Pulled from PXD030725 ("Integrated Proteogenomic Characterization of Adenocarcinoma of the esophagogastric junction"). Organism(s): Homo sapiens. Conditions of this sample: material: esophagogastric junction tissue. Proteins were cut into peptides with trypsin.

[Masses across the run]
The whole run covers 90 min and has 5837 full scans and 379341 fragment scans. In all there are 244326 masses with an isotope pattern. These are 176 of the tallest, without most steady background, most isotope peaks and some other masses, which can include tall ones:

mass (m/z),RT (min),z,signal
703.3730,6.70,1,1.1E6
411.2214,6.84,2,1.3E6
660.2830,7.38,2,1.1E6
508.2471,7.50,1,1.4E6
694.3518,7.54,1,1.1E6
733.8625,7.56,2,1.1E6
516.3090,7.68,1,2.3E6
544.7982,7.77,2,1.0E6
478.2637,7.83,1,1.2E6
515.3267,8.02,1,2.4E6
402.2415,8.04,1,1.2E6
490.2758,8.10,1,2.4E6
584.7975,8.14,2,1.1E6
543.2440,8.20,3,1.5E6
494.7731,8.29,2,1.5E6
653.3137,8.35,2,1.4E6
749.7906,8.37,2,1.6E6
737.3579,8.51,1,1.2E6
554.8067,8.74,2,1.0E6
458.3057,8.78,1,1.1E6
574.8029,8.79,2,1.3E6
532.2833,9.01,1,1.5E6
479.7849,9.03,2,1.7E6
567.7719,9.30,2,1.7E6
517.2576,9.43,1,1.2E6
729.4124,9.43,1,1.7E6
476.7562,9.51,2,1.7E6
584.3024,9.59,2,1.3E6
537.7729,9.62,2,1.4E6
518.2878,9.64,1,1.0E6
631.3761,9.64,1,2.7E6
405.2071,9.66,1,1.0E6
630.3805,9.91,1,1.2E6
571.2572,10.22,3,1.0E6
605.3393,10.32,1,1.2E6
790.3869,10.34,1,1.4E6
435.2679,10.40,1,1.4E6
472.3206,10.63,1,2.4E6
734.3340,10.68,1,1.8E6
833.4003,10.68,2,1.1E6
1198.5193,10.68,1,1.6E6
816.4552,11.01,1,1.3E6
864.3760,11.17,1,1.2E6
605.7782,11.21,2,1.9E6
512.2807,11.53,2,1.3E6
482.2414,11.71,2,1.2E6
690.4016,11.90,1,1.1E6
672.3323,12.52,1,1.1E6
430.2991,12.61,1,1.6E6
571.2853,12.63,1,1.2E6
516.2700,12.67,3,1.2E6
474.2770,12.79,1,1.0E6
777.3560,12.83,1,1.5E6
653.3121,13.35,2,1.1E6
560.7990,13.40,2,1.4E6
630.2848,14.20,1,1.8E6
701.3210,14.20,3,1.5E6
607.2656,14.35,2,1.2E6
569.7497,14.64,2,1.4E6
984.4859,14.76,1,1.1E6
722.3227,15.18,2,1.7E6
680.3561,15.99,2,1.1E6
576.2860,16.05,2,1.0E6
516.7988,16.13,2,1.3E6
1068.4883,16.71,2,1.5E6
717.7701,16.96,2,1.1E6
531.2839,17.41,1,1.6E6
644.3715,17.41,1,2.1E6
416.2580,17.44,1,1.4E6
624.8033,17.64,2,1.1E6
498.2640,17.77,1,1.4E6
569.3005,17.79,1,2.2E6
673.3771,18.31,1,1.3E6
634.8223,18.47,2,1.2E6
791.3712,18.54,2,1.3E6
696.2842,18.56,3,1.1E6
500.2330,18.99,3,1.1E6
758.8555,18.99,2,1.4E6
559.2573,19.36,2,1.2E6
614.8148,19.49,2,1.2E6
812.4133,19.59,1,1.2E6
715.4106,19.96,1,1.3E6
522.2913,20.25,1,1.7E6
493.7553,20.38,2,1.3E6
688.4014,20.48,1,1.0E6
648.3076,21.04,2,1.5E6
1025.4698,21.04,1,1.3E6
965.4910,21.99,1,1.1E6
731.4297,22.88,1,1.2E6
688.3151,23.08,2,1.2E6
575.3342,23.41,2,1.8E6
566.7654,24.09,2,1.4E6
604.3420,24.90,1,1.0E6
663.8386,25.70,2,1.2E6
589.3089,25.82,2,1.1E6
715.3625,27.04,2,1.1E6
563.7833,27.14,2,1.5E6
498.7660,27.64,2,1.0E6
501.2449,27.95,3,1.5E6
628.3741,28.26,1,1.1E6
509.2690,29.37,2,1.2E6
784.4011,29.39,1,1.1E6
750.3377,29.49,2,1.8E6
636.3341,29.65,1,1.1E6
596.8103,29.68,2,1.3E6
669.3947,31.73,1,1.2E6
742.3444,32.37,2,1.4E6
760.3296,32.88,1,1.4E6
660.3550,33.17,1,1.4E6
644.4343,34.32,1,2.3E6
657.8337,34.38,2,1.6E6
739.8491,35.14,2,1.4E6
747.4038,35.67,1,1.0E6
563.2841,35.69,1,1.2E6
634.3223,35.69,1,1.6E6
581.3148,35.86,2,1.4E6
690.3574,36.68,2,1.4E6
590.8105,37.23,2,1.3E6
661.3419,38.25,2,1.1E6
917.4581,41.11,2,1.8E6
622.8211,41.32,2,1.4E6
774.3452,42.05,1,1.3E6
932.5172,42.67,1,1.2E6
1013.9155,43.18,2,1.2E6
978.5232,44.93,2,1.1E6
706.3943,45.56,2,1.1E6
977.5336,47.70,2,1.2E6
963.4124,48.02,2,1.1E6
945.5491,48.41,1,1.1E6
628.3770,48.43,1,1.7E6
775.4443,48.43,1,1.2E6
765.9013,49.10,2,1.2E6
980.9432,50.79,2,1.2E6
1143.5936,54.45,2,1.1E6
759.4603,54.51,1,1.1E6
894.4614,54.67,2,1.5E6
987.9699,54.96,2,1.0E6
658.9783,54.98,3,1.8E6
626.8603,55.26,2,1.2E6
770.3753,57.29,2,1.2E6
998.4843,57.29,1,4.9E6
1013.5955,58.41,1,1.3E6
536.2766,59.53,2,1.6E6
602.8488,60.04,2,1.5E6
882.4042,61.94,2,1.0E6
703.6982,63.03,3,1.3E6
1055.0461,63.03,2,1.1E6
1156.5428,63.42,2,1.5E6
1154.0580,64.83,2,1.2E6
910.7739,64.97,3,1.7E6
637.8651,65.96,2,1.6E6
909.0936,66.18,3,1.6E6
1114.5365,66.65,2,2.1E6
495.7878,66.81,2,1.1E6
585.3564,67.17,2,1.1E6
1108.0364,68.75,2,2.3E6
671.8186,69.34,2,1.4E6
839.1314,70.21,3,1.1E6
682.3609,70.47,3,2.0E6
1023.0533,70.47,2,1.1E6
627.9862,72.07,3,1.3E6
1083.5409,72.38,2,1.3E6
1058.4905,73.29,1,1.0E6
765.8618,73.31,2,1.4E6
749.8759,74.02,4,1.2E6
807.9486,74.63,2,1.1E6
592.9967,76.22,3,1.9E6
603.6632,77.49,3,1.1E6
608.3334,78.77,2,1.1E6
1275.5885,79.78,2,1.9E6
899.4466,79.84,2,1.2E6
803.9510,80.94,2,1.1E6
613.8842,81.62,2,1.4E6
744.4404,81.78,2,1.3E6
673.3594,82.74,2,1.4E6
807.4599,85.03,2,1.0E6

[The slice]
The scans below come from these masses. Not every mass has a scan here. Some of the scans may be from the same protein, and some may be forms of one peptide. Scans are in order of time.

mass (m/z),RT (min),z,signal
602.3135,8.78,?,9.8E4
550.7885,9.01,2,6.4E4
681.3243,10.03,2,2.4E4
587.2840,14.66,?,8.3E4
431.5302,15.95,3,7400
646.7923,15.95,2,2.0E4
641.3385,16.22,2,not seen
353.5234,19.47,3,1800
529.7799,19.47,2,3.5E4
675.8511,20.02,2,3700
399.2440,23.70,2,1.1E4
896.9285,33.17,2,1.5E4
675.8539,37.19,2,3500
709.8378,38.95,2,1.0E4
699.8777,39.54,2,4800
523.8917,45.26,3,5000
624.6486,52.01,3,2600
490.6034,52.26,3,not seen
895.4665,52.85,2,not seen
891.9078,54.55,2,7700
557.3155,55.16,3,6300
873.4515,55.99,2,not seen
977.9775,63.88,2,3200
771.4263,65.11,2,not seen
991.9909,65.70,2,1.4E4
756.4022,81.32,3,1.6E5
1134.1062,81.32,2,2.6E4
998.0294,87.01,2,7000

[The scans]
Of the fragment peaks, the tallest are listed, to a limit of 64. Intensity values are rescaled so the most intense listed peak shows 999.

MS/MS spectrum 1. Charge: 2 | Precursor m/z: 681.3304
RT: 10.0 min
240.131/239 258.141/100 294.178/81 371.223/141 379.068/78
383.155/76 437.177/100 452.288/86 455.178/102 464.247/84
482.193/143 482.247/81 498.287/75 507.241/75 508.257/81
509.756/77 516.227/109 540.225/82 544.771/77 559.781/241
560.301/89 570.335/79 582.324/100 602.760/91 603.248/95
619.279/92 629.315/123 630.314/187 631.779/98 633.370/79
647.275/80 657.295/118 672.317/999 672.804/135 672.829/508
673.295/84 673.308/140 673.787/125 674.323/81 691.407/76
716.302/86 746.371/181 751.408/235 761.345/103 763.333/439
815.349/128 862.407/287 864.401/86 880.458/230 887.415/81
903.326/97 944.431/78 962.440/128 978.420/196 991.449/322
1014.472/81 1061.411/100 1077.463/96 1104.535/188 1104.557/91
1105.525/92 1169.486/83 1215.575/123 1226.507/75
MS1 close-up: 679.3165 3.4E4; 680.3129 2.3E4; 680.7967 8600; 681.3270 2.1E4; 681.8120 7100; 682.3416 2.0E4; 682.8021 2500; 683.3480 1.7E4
Peptide matches: {"EKLEVQC[Carbamidomethyl]QAEK": 0.99}
From: A-kinase anchor protein 9 (AKAP9, Q99996)
Fragment matches:
- 672.83: precursor-NH3 2+
- 763.33: y6
- 991.45: y8
- 862.41: y7
- 240.13: b2-H2O
- 1104.54: y9
- 371.22: b3
- 1215.58: b10
- 258.14: b2
- 582.32: b5-NH3
- 508.26: b8 2+
- 887.42: b7

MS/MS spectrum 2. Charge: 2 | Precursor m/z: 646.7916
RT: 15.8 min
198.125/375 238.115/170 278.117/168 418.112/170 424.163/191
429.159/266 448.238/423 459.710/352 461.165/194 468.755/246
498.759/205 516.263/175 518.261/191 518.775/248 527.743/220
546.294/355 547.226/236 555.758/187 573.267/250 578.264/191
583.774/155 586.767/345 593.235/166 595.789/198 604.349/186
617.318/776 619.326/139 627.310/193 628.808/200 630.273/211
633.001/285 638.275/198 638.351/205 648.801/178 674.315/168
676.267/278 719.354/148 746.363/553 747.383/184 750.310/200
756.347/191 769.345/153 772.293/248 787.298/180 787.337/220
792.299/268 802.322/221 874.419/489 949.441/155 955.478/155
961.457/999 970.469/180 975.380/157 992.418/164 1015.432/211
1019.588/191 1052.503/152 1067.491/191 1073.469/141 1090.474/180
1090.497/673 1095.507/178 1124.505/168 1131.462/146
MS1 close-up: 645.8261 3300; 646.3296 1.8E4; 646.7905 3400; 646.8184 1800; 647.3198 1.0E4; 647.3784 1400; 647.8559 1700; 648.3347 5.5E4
Peptide matches: {"MAESQEAELER": 0.99}
From: A-kinase anchor protein 9 (AKAP9, Q99996)
Fragment matches:
- 961.46: y8
- 617.32: y5
- 1090.50: y9
- 746.36: y6
- 874.42: y7
- 546.29: y4
- 676.27: b6
- 547.23: b5
- 638.28: precursor-NH3 2+
- 1073.47: y9-NH3

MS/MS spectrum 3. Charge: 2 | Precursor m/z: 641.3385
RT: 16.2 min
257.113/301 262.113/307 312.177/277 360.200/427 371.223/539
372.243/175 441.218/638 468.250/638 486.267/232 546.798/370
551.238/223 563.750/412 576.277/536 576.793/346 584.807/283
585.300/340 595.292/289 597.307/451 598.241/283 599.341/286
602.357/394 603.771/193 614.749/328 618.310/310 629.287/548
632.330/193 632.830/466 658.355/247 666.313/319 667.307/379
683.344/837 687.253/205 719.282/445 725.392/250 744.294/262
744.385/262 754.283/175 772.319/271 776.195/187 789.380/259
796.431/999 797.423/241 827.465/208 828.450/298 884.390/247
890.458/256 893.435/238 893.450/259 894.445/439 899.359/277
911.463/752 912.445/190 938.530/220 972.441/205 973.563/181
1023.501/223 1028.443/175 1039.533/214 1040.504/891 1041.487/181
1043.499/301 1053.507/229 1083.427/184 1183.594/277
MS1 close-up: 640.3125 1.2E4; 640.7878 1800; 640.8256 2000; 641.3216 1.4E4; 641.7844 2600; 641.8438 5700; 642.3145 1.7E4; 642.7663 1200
Peptide matches: {"LKEDLEIEHR": 0.99}
From: A-kinase anchor protein 9 (AKAP9, Q99996)
Fragment matches:
- 796.43: y6
- 1040.50: y8
- 683.34: y5
- 911.46: y7
- 441.22: y3
- 468.25: b4-H2O
- 371.22: b3
- 576.28: y9-NH3 2+
- 632.83: precursor-NH3 2+
- 894.45: y7-NH3
- 666.31: y5-NH3
- 599.34: b5
- 584.81: y9 2+
- 312.18: y2
- 893.45: y7-H2O
- 632.33: precursor-H2O 2+

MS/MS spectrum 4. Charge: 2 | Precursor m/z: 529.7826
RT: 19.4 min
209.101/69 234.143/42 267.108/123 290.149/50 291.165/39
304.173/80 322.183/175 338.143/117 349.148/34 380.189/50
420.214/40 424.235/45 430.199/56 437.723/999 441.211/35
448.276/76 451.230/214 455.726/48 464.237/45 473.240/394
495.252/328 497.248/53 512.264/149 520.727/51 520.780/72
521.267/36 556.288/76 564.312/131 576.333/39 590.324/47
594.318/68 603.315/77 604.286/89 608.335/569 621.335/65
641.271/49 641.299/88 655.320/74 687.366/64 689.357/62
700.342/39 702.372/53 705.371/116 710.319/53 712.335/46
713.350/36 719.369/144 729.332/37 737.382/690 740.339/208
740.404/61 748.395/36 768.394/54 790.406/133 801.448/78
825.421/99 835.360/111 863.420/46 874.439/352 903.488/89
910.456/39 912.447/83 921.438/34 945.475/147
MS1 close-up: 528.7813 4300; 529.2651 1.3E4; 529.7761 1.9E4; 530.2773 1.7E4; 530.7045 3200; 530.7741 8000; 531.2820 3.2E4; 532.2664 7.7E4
Peptide matches: {"LAHEIGFGSK": 0.99}
From: Parkinson disease protein 7 (PARK7, Q99497)
Fragment matches:
- 437.72: y8 2+
- 737.38: y7
- 608.34: y6
- 473.24: y9 2+
- 874.44: y8
- 495.25: y5
- 451.23: b4
- 322.18: b3
- 945.48: y9
- 719.37: y7-H2O
- 564.31: b5
- 267.11: internal HE
- 338.14: internal AHE
- 825.42: b8
- 912.45: b9
- 304.17: b3-H2O
- 603.32: b6-H2O
- 520.78: precursor-H2O 2+
- 209.10: internal AH
- 621.34: b6
- 740.40: a7
- 768.39: b7
- 380.19: internal HEI
- 590.32: y6-H2O
- 464.24: y9-H2O 2+
- 234.14: y2
- 420.21: y4-H2O
- 291.17: y3
- 521.27: precursor-NH3 2+
- 349.15: internal GFGS

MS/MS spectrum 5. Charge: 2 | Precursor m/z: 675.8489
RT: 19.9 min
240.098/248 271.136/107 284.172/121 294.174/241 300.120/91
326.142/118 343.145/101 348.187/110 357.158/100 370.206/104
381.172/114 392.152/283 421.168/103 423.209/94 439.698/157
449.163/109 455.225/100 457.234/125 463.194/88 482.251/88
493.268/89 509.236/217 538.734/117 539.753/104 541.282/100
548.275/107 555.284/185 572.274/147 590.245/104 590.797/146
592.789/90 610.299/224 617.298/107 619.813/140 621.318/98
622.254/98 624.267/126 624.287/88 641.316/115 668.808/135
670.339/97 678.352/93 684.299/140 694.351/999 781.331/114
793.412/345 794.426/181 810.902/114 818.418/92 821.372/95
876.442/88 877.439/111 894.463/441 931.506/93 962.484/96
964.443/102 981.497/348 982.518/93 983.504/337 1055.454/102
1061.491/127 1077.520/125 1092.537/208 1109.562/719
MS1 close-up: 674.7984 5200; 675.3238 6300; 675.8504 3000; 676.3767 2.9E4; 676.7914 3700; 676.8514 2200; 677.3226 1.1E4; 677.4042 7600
Peptide matches: {"IQQSTVGNTGAFK": 0.90}
From: Phosphatidylinositol 4,5-bisphosphate 3-kinase catalytic subunit gamma isoform (PIK3CG, P48736)
Fragment matches:
- 694.35: y7
- 1109.56: y11
- 894.46: y9
- 981.50: y10
- 793.41: y8
- 610.30: y12-H2O 2+
- 1092.54: y11-NH3
- 555.28: y11 2+
- 457.23: b4
- 877.44: y9-NH3
- 348.19: y3-NH3
- 271.14: internal VGN
- 370.21: b3
- 482.25: y10-H2O 2+
- 876.44: y9-H2O

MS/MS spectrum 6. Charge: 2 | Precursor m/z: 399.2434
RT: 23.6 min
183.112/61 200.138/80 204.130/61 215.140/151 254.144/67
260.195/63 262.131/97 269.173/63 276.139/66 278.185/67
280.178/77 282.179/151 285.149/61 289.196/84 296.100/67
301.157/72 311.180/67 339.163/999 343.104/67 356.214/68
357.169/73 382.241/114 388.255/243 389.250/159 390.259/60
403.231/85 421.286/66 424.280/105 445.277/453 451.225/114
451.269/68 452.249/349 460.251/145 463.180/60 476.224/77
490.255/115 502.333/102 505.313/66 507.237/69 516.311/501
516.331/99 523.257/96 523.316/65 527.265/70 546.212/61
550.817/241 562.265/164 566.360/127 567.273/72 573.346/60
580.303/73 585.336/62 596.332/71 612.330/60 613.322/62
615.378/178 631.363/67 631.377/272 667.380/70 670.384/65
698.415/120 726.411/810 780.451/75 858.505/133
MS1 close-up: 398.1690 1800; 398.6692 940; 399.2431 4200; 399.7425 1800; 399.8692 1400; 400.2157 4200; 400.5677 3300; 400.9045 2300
Peptide matches: {"VT[Dehydrated]VAGLAGK": 0.90}
From: Parkinson disease protein 7 (PARK7, Q99497)
Fragment matches:
- 516.31: y6
- 445.28: y5
- 388.26: y4
- 615.38: y7
- 282.18: b3
- 698.42: y8
- 505.31: b6-H2O
- 523.32: b6
- 204.13: y2
- 183.11: b2

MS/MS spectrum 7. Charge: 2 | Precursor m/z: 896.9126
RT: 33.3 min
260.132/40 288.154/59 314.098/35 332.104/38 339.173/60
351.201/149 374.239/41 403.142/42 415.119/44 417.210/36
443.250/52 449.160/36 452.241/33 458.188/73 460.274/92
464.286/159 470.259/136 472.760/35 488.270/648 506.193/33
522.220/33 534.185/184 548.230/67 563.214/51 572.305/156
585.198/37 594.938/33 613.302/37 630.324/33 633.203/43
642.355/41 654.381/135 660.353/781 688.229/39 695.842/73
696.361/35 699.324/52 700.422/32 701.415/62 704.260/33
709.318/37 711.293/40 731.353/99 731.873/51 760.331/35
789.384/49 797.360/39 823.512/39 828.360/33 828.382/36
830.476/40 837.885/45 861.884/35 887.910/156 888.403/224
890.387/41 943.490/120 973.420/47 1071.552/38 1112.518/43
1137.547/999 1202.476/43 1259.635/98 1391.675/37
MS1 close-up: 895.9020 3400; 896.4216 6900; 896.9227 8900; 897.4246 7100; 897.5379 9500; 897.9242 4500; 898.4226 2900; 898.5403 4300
Peptide matches: {"ESDAMSTQDQHVLFGK": 0.99}
From: A-kinase anchor protein 9 (AKAP9, Q99996)
Fragment matches:
- 888.40: precursor-NH3 2+
- 534.19: b5
- 464.29: y4
- 887.91: precursor-H2O 2+
- 351.20: y3
- 943.49: y8
- 731.35: y13 2+
- 1259.64: y11
- 695.84: y12 2+
- 403.14: b4
- 332.10: b3
- 1071.55: y9
- 314.10: b3-H2O
- 630.32: y11 2+
- 704.26: b7-H2O
- 506.19: a5
- 700.42: y6

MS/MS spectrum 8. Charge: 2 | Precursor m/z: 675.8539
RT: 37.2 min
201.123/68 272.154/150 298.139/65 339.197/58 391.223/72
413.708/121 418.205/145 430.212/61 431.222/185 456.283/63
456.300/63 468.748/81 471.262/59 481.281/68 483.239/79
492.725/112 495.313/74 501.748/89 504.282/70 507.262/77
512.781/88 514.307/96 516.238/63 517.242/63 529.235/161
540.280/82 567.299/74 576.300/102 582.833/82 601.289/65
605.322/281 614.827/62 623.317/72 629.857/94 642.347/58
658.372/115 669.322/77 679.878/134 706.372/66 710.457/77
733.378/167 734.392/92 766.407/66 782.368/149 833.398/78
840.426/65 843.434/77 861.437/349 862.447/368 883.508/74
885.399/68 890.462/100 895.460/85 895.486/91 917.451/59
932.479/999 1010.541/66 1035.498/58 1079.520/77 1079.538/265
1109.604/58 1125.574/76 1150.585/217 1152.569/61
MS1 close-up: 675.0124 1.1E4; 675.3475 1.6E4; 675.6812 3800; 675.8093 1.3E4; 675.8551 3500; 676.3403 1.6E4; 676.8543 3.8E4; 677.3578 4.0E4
Peptide matches: {"SIAFAQQTELSR": 0.99}
From: A-kinase anchor protein 9 (AKAP9, Q99996)
Fragment matches:
- 932.48: y8
- 862.45: y7 isotope
- 861.44: y7
- 605.32: y5
- 1079.54: y9
- 1150.59: y10
- 431.22: y7 2+
- 733.38: y6
- 418.21: internal AFAQ
- 540.28: y9 2+
- 843.43: y7-H2O
- 504.28: y4
- 201.12: b2
- 601.29: b6-NH3

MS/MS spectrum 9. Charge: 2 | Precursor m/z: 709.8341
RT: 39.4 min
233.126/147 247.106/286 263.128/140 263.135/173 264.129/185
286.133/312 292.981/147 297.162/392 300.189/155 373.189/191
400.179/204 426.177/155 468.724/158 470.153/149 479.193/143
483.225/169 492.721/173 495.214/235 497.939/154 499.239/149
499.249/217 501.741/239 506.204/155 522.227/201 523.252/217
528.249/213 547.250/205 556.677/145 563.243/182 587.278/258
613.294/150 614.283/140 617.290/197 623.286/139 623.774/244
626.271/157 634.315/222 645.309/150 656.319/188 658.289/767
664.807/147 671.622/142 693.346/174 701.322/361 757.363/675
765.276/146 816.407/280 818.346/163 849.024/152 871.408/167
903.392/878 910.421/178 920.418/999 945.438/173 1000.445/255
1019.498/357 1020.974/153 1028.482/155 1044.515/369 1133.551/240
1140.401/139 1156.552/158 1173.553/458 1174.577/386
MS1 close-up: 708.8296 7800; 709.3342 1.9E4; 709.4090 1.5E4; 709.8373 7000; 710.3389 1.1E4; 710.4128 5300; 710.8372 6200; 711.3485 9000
Peptide matches: {"GVENVYTQHQPF": 0.99}
From: Vacuolar protein sorting-associated protein 45 (VPS45, Q9NRW7)
Fragment matches:
- 920.42: y7
- 903.39: y7-NH3
- 757.36: y6
- 701.32: precursor-NH3 2+
- 1019.50: y8
- 1133.55: y9
- 501.74: y8-NH3 2+
- 499.25: b5
- 528.25: y4
- 400.18: b4
- 373.19: y3-H2O
- 656.32: y5
- 263.14: y2
- 1156.55: b10
- 1028.48: b9
- 623.29: y10-NH3 2+

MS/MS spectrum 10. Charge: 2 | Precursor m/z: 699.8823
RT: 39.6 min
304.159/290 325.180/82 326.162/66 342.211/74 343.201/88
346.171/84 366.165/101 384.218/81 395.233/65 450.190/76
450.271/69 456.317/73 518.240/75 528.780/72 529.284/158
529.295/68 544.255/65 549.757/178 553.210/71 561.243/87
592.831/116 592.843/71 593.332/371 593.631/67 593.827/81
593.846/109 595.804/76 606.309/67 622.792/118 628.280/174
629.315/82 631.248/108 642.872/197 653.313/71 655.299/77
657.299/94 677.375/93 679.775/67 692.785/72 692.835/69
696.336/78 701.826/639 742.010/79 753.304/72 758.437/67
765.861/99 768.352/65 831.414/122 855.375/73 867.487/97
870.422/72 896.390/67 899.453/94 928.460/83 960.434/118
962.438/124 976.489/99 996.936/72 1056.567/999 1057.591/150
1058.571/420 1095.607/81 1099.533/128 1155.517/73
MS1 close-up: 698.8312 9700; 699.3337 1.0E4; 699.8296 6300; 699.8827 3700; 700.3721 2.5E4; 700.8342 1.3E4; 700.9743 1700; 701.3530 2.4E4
Peptide matches: {"DVKPSNILLDER": 0.90}
From: Dual specificity mitogen-activated protein kinase kinase 7 (MAP2K7, O14733)
Fragment matches:
- 1056.57: y9
- 304.16: y2
- 592.83: y10 2+
- 867.49: b8
- 343.20: b3
- 325.18: b3-H2O
- 1095.61: b10
- 528.78: y9 2+
- 758.44: y6

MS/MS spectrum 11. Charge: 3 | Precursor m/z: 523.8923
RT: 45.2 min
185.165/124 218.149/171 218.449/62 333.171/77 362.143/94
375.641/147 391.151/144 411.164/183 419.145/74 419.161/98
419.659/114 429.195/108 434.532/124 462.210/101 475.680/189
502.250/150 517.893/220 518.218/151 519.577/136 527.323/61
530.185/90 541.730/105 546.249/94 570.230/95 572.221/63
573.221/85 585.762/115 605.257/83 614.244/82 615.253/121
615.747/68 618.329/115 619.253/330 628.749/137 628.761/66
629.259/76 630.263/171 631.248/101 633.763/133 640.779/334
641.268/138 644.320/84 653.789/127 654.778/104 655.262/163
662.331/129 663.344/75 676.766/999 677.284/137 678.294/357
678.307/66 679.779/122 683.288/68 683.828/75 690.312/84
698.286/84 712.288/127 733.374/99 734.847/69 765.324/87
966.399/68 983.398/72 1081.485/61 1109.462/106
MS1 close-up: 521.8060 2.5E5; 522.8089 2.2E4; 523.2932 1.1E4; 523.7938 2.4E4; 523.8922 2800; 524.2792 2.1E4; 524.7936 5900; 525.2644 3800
Peptide matches: {"DVVIC[Carbamidomethyl]PDASLEDAK plus a calcium ion in place of two protons (+37.947 Da), site not determined": 0.90}
From: Parkinson disease protein 7 (PARK7, Q99497)
Fragment matches:
- 678.29: y12 2+
- 517.89: precursor-H2O 3+
- 218.15: y2
- 518.22: precursor-NH3 3+
- 662.33: y6
- 733.37: y7
- 644.32: y6-H2O
- 333.17: y3
- 629.26: y11 2+ isotope
- 983.40: y9
- 628.76: y11 2+
- 572.22: y10 2+

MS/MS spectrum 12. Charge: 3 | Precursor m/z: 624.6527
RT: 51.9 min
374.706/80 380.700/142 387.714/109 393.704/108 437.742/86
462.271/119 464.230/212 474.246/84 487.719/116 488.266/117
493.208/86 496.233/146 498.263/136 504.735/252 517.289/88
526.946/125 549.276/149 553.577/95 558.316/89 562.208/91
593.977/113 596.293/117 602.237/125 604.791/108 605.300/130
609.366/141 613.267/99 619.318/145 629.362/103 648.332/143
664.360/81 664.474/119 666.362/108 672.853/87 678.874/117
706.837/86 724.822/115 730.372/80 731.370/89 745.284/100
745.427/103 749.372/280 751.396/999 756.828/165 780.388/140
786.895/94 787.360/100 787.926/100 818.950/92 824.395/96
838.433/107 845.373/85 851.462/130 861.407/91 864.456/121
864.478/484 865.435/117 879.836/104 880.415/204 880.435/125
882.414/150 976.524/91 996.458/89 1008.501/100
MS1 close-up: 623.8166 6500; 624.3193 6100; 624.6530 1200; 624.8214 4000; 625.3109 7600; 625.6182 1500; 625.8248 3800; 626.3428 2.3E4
Peptide matches: {"KKEDFTMQISFLQEK": 0.99}
From: A-kinase anchor protein 9 (AKAP9, Q99996)
Fragment matches:
- 751.40: y6
- 864.48: y7
- 749.37: b6
- 504.74: b8 2+
- 880.42: b7
- 496.23: b8-NH3 2+
- 648.33: b5
- 488.27: y8-NH3 2+
- 596.29: b10-NH3 2+
- 604.79: b10 2+
- 1008.50: b8
- 731.37: b6-H2O
- 517.29: y4
- 664.36: y5

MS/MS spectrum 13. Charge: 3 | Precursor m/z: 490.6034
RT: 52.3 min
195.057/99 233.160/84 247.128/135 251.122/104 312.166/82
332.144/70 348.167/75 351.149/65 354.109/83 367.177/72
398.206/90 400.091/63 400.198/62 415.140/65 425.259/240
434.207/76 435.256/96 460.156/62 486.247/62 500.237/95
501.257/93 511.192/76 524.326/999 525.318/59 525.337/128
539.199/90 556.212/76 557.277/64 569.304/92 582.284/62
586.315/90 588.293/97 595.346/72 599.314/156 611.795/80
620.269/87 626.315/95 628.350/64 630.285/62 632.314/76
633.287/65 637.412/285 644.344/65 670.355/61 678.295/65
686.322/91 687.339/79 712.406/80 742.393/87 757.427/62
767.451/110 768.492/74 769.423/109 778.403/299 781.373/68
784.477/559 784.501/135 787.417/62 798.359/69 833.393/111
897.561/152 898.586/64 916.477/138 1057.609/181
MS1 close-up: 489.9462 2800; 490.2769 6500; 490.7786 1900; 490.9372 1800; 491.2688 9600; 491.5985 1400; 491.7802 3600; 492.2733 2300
Peptide matches: {"IANNC[Carbamidomethyl]IFIVIHR": 0.99}
From: Phosphatidylinositol 4,5-bisphosphate 3-kinase catalytic subunit gamma isoform (PIK3CG, P48736)
Fragment matches:
- 524.33: y4
- 784.48: y6
- 637.41: y5
- 425.26: y3
- 897.56: y7
- 833.39: b7
- 767.45: y6-NH3
- 686.32: b6
- 586.32: y9 2+
- 556.21: b5-NH3
- 460.16: internal ANNC[Carbamidomethyl]

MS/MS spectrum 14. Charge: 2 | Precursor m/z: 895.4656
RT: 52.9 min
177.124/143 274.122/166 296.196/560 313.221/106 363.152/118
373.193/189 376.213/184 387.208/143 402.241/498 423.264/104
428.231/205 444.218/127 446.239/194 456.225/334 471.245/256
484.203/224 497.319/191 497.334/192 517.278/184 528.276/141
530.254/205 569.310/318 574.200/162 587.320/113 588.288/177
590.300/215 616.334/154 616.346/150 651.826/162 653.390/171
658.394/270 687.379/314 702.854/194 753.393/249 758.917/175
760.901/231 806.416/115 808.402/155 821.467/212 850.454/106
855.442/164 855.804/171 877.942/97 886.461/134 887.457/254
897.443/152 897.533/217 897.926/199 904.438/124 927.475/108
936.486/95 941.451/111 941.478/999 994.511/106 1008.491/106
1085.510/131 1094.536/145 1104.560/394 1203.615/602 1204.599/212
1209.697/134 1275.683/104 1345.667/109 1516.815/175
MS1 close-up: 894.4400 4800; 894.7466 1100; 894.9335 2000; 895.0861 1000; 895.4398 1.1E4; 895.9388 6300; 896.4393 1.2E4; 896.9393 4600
Peptide matches: {"IC[Carbamidomethyl]LSLVYSTHVDQVR": 0.99}
From: A-kinase anchor protein 9 (AKAP9, Q99996)
Fragment matches:
- 941.48: y8
- 1203.62: y10
- 402.24: y3
- 1104.56: y9
- 456.23: b4-H2O
- 569.31: b5-H2O
- 471.25: y8 2+
- 753.39: y6
- 517.28: y4
- 758.92: y13 2+
- 1516.82: y13
- 274.12: b2
- 808.40: b14 2+
- 616.35: y5
- 387.21: b3
- 886.46: precursor-H2O 2+
- 587.32: b5
- 936.49: b8

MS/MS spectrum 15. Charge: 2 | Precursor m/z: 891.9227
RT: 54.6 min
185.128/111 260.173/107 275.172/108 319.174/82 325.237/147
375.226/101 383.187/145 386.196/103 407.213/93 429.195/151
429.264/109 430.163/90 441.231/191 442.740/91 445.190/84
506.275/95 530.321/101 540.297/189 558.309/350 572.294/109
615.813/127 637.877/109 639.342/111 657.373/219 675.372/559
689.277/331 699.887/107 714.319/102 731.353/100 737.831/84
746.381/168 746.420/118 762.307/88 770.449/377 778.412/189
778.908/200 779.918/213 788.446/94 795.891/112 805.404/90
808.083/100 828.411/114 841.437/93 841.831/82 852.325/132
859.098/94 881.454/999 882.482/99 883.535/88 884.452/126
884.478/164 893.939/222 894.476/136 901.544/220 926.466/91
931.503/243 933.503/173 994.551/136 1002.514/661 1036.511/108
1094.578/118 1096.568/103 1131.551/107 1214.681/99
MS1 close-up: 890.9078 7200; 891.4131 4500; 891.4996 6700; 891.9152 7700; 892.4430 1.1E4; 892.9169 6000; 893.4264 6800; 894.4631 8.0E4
Peptide matches: {"AELDEMYGQQIVQMK": 0.90}
From: A-kinase anchor protein 9 (AKAP9, Q99996)
Fragment matches:
- 689.28: b6
- 931.50: y8
- 429.20: b4
- 1094.58: y9
- 746.42: y6

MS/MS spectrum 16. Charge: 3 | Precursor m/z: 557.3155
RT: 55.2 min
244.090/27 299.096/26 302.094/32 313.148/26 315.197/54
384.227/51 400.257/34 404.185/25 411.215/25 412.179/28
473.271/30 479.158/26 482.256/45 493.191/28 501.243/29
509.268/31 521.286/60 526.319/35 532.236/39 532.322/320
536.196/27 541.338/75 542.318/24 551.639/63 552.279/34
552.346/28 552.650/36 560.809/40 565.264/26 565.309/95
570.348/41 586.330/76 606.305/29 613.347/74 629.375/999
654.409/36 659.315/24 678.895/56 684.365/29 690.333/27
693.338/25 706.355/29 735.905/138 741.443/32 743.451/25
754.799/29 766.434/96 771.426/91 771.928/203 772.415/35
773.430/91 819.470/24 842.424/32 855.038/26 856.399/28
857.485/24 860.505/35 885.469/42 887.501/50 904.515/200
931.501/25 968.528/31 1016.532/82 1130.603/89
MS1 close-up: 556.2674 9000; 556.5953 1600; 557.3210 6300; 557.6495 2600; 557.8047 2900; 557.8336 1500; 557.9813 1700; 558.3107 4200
Peptide matches: {"KADLILSYHPPIFR": 0.99}
From: NIF3-like protein 1 (NIF3L1, Q9GZT8)
Fragment matches:
- 629.38: y5
- 532.32: y4
- 904.52: b8
- 735.91: y12 2+
- 766.43: y6
- 565.31: y9 2+
- 771.43: y13 2+
- 1016.53: y8
- 541.34: b5
- 613.35: y10-NH3 2+
- 551.64: precursor-NH3 3+
- 521.29: b9 2+
- 315.20: y5 2+
- 887.50: b8-NH3
- 560.81: b10-H2O 2+
- 654.41: b6
- 741.44: b7
- 501.24: internal LSYH

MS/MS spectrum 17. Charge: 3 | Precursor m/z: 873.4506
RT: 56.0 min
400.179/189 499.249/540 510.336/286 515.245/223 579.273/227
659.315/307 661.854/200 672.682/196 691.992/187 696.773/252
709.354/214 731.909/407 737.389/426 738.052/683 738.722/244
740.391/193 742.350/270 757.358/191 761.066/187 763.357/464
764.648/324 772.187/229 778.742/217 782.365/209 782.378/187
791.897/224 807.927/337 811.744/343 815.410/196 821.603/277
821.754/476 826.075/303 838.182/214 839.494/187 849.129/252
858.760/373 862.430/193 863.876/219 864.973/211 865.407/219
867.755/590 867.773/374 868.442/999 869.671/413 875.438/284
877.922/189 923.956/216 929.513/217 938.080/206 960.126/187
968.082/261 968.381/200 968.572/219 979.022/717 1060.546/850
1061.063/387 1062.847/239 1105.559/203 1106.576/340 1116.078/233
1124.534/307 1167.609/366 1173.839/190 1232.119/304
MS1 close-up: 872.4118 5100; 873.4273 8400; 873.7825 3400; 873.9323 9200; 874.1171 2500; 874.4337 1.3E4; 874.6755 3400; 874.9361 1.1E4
Peptide matches: {"GVENVYTQHQPFLHETLDHLIK": 0.90}
From: Vacuolar protein sorting-associated protein 45 (VPS45, Q9NRW7)
Fragment matches:
- 1060.55: y17 2+
- 979.02: y16 2+
- 499.25: b5
- 763.36: b7
- 731.91: y12 2+
- 867.77: precursor-NH3 3+
- 510.34: y4
- 400.18: b4
- 839.49: y7

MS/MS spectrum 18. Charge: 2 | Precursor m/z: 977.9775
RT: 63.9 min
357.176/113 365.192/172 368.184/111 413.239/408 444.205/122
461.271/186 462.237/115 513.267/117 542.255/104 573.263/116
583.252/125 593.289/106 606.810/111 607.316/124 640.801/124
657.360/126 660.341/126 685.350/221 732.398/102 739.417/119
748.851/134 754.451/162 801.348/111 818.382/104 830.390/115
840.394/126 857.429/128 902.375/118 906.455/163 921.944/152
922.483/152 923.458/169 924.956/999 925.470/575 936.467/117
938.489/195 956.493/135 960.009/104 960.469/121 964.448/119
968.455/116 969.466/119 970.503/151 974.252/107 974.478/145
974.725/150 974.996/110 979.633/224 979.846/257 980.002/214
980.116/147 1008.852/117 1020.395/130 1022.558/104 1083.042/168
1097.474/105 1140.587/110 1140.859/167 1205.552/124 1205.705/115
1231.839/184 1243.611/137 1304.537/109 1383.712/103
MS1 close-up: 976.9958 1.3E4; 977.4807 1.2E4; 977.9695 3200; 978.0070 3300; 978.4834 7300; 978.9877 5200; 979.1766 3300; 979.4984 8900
Peptide matches: {"LSQDQIGFQTFETVDVK": 0.90}
From: A-kinase anchor protein 9 (AKAP9, Q99996)
Fragment matches:
- 685.35: b6
- 938.49: y8
- 607.32: y10 2+
- 444.21: b4
- 969.47: precursor-NH3 2+
- 1383.71: y12

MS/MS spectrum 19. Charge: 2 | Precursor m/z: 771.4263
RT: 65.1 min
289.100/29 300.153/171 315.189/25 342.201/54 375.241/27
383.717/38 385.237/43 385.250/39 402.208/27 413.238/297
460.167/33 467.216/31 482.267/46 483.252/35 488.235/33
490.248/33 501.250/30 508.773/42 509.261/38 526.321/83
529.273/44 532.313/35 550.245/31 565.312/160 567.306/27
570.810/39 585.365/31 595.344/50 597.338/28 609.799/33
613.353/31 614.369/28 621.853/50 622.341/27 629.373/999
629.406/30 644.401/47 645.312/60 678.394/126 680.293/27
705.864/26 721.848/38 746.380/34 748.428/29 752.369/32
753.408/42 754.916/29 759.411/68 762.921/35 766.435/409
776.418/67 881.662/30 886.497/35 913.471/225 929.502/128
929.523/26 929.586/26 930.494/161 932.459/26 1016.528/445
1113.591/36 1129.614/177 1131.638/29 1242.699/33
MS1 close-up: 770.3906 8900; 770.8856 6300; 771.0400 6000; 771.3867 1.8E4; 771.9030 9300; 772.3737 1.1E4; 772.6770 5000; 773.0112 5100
Relative to scan 16, this peptide measures about 128.09 Da lighter. The peaks in common include that scan's y5, y6, y8 and y9 2+. Moved by the same mass: that scan's b6 to 526.32 (b5 here), b7 to 613.35 (b6 here), b8 to 776.42 (b7 here).
Peptide matches: {"ADLILSYHPPIFR": 0.99}
From: NIF3-like protein 1 (NIF3L1, Q9GZT8)
Fragment matches:
- 629.37: y5
- 1016.53: y8
- 766.44: y6
- 413.24: b4
- 913.47: b8
- 1129.61: y9
- 300.15: b3
- 565.31: y9 2+
- 929.50: y7
- 678.39: y11 2+
- 526.32: b5
- 776.42: b7
- 342.20: internal DLI
- 621.85: y10 2+
- 595.34: b6-H2O
- 508.77: y8 2+
- 383.72: y6 2+
- 762.92: precursor-NH3 2+
- 1242.70: y10
- 613.35: b6
- 748.43: a7

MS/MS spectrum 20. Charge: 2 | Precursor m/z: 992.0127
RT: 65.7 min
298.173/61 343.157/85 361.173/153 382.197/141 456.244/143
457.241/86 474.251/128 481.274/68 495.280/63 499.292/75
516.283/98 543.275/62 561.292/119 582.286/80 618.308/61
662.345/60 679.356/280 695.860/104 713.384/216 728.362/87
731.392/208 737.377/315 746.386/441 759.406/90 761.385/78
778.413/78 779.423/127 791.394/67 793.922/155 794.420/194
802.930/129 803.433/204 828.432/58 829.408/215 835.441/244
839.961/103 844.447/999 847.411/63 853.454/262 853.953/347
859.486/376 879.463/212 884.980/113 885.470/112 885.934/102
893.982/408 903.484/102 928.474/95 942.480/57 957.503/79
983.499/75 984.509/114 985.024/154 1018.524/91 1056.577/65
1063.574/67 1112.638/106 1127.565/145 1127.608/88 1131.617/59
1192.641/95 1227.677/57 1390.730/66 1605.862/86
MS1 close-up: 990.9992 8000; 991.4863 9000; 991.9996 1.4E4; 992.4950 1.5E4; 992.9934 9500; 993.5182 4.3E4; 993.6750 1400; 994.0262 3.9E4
Peptide matches: {"VIGGATYEEALTVYNLNR": 0.90}
From: Vacuolar protein sorting-associated protein 45 (VPS45, Q9NRW7)
Fragment matches:
- 679.36: y5
- 879.46: y7
- 885.93: y16 2+
- 516.28: y4
- 1192.64: y10
- 778.41: y6
- 761.39: y6-NH3
- 499.29: b6
- 983.50: precursor-NH3 2+
- 481.27: b6-H2O
- 1063.57: y9
- 791.39: b8
- 662.35: b7
- 942.48: y17 2+

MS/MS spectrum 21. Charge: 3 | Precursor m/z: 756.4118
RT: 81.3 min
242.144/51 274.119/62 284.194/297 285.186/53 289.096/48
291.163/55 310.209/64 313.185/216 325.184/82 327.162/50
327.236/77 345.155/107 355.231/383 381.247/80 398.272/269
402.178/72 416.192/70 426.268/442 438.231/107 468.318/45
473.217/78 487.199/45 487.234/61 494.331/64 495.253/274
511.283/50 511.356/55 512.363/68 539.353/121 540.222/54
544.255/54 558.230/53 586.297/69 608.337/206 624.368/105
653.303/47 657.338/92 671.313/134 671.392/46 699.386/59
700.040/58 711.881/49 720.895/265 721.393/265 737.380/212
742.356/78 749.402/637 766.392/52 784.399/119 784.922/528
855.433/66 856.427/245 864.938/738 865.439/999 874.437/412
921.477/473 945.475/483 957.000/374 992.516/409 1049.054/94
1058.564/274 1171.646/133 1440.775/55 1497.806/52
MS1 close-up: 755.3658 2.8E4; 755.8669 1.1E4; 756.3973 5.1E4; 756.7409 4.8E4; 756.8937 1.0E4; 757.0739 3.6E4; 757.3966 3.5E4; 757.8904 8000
Against scan 4, the neutral mass is about 1208.66 Da heavier. Shared peaks include that scan's y3, y5, y6, y7, y8 and y9.
Peptide matches: {"GLIAAIC[Carbamidomethyl]AGPTALLAHEIGFGSK": 0.99}
From: Parkinson disease protein 7 (PARK7, Q99497)
Fragment matches:
- 865.44: y17 2+ isotope
- 864.94: y17 2+
- 749.40: y15 2+
- 784.92: y16 2+
- 945.48: y9
- 921.48: y18 2+
- 426.27: b5
- 874.44: y8
- 992.52: y20 2+
- 355.23: b4
- 957.00: y19 2+
- 284.19: b3
- 495.25: y5
- 1058.56: y10
- 398.27: a5
- 721.39: y14 2+ isotope
- 720.90: y14 2+
- 856.43: y8-H2O
- 737.38: y7
- 608.34: y6
- 1171.65: y11
- 539.35: b6
- 345.16: internal AIC[Carbamidomethyl]
- 438.23: y4
- 1049.05: y21 2+
- 327.24: a4
- 402.18: internal IC[Carbamidomethyl]AG
- 416.19: internal AAIC[Carbamidomethyl]
- 274.12: internal IC[Carbamidomethyl]
- 699.39: b7
- 511.36: a6
- 1440.78: y14
- 291.16: y3
- 1497.81: y15
- 711.88: y14-H2O 2+
- 289.10: internal C[Carbamidomethyl]AG
- 671.39: a7

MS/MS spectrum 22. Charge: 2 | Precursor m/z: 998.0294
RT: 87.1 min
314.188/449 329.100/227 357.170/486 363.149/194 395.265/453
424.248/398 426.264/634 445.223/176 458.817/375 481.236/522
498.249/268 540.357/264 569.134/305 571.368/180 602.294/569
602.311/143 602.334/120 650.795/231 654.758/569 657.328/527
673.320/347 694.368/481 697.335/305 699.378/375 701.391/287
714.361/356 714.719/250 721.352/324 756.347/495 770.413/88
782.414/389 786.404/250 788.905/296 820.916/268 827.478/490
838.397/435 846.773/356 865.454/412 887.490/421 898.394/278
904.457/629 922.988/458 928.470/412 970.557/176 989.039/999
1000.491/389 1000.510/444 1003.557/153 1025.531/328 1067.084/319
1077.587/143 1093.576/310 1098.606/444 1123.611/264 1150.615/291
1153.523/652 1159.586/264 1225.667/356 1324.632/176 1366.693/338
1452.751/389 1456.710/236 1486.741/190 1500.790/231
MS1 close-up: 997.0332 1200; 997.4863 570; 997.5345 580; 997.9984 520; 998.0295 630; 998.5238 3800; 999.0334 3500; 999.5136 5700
Compared with scan 21, the neutral mass is about 272.17 Da lighter. Shared peaks include that scan's b5 and b7. Shifted by that mass, divided by the ion's charge: scan 21's y9 to 673.32 (y6 here), y10 to 786.40 (y7 here), y19 2+ to 820.92 (y16 2+ here).
Peptide matches: {"GLIAAIC[Carbamidomethyl]AGPTALLAHEIGF": 0.90}
From: Parkinson disease protein 7 (PARK7, Q99497)
Fragment matches:
- 426.26: b5
- 602.29: y5
- 699.38: b7
- 673.32: y6
- 1025.53: b11
- 1150.62: y11-H2O
- 820.92: y16 2+
- 786.40: y7
- 1456.71: y14
- 770.41: b8

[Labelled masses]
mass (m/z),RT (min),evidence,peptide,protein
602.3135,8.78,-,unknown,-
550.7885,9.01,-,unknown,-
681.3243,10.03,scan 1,EKLEVQC[Carbamidomethyl]QAEK,AKAP9
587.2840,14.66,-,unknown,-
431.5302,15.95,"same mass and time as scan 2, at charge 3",MAESQEAELER,AKAP9
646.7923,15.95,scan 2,MAESQEAELER,AKAP9
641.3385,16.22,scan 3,LKEDLEIEHR,AKAP9
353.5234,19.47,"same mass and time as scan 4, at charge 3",LAHEIGFGSK,PARK7
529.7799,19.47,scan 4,LAHEIGFGSK,PARK7
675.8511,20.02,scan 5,IQQSTVGNTGAFK,PIK3CG
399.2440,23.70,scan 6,VT[Dehydrated]VAGLAGK,PARK7
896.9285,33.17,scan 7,ESDAMSTQDQHVLFGK,AKAP9
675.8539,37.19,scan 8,SIAFAQQTELSR,AKAP9
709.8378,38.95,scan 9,GVENVYTQHQPF,VPS45
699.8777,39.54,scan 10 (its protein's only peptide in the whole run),DVKPSNILLDER,MAP2K7 (rests on one peptide)
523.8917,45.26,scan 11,"DVVIC[Carbamidomethyl]PDASLEDAK, carrying a calcium ion in place of two protons (+37.947 Da) at an undetermined site",PARK7
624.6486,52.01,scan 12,KKEDFTMQISFLQEK,AKAP9
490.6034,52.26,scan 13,IANNC[Carbamidomethyl]IFIVIHR,PIK3CG
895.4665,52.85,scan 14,IC[Carbamidomethyl]LSLVYSTHVDQVR,AKAP9
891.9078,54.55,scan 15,AELDEMYGQQIVQMK,AKAP9
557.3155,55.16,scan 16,KADLILSYHPPIFR,NIF3L1
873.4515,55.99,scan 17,GVENVYTQHQPFLHETLDHLIK,VPS45
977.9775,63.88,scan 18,LSQDQIGFQTFETVDVK,AKAP9
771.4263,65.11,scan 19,ADLILSYHPPIFR,NIF3L1
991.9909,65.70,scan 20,VIGGATYEEALTVYNLNR,VPS45
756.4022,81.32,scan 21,GLIAAIC[Carbamidomethyl]AGPTALLAHEIGFGSK,PARK7
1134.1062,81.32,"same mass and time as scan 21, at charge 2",GLIAAIC[Carbamidomethyl]AGPTALLAHEIGFGSK,PARK7
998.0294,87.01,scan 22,GLIAAIC[Carbamidomethyl]AGPTALLAHEIGF,PARK7

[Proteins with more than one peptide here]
- Scans 1, 2, 3, 7, 8, 12, 14, 15 and 18: 9 peptides of A-kinase anchor protein 9 (AKAP9, Q99996). These scans cover residues 290-304, 435-449, 614-624, 640-649, 1118-1132, 1452-1463, 1493-1509, 2004-2014 and 2267-2282 of its 3907 residues.
- Scans 4, 6, 11, 21 and 22: 5 peptides of Parkinson disease protein 7 (PARK7, Q99497). These scans cover residues 33-41, 49-62 and 100-122 of its 189 residues.
- Scans 5 and 13: 2 peptides of Phosphatidylinositol 4,5-bisphosphate 3-kinase catalytic subunit gamma isoform (PIK3CG, P48736). These scans cover residues 215-226 and 891-903 of its 1102 residues.
- Scans 9, 17 and 20: 3 peptides of Vacuolar protein sorting-associated protein 45 (VPS45, Q9NRW7). These scans cover residues 458-479 and 506-523 of its 570 residues.
- Scans 16 and 19: 2 peptides of NIF3-like protein 1 (NIF3L1, Q9GZT8). These scans cover residues 85-98 of its 377 residues.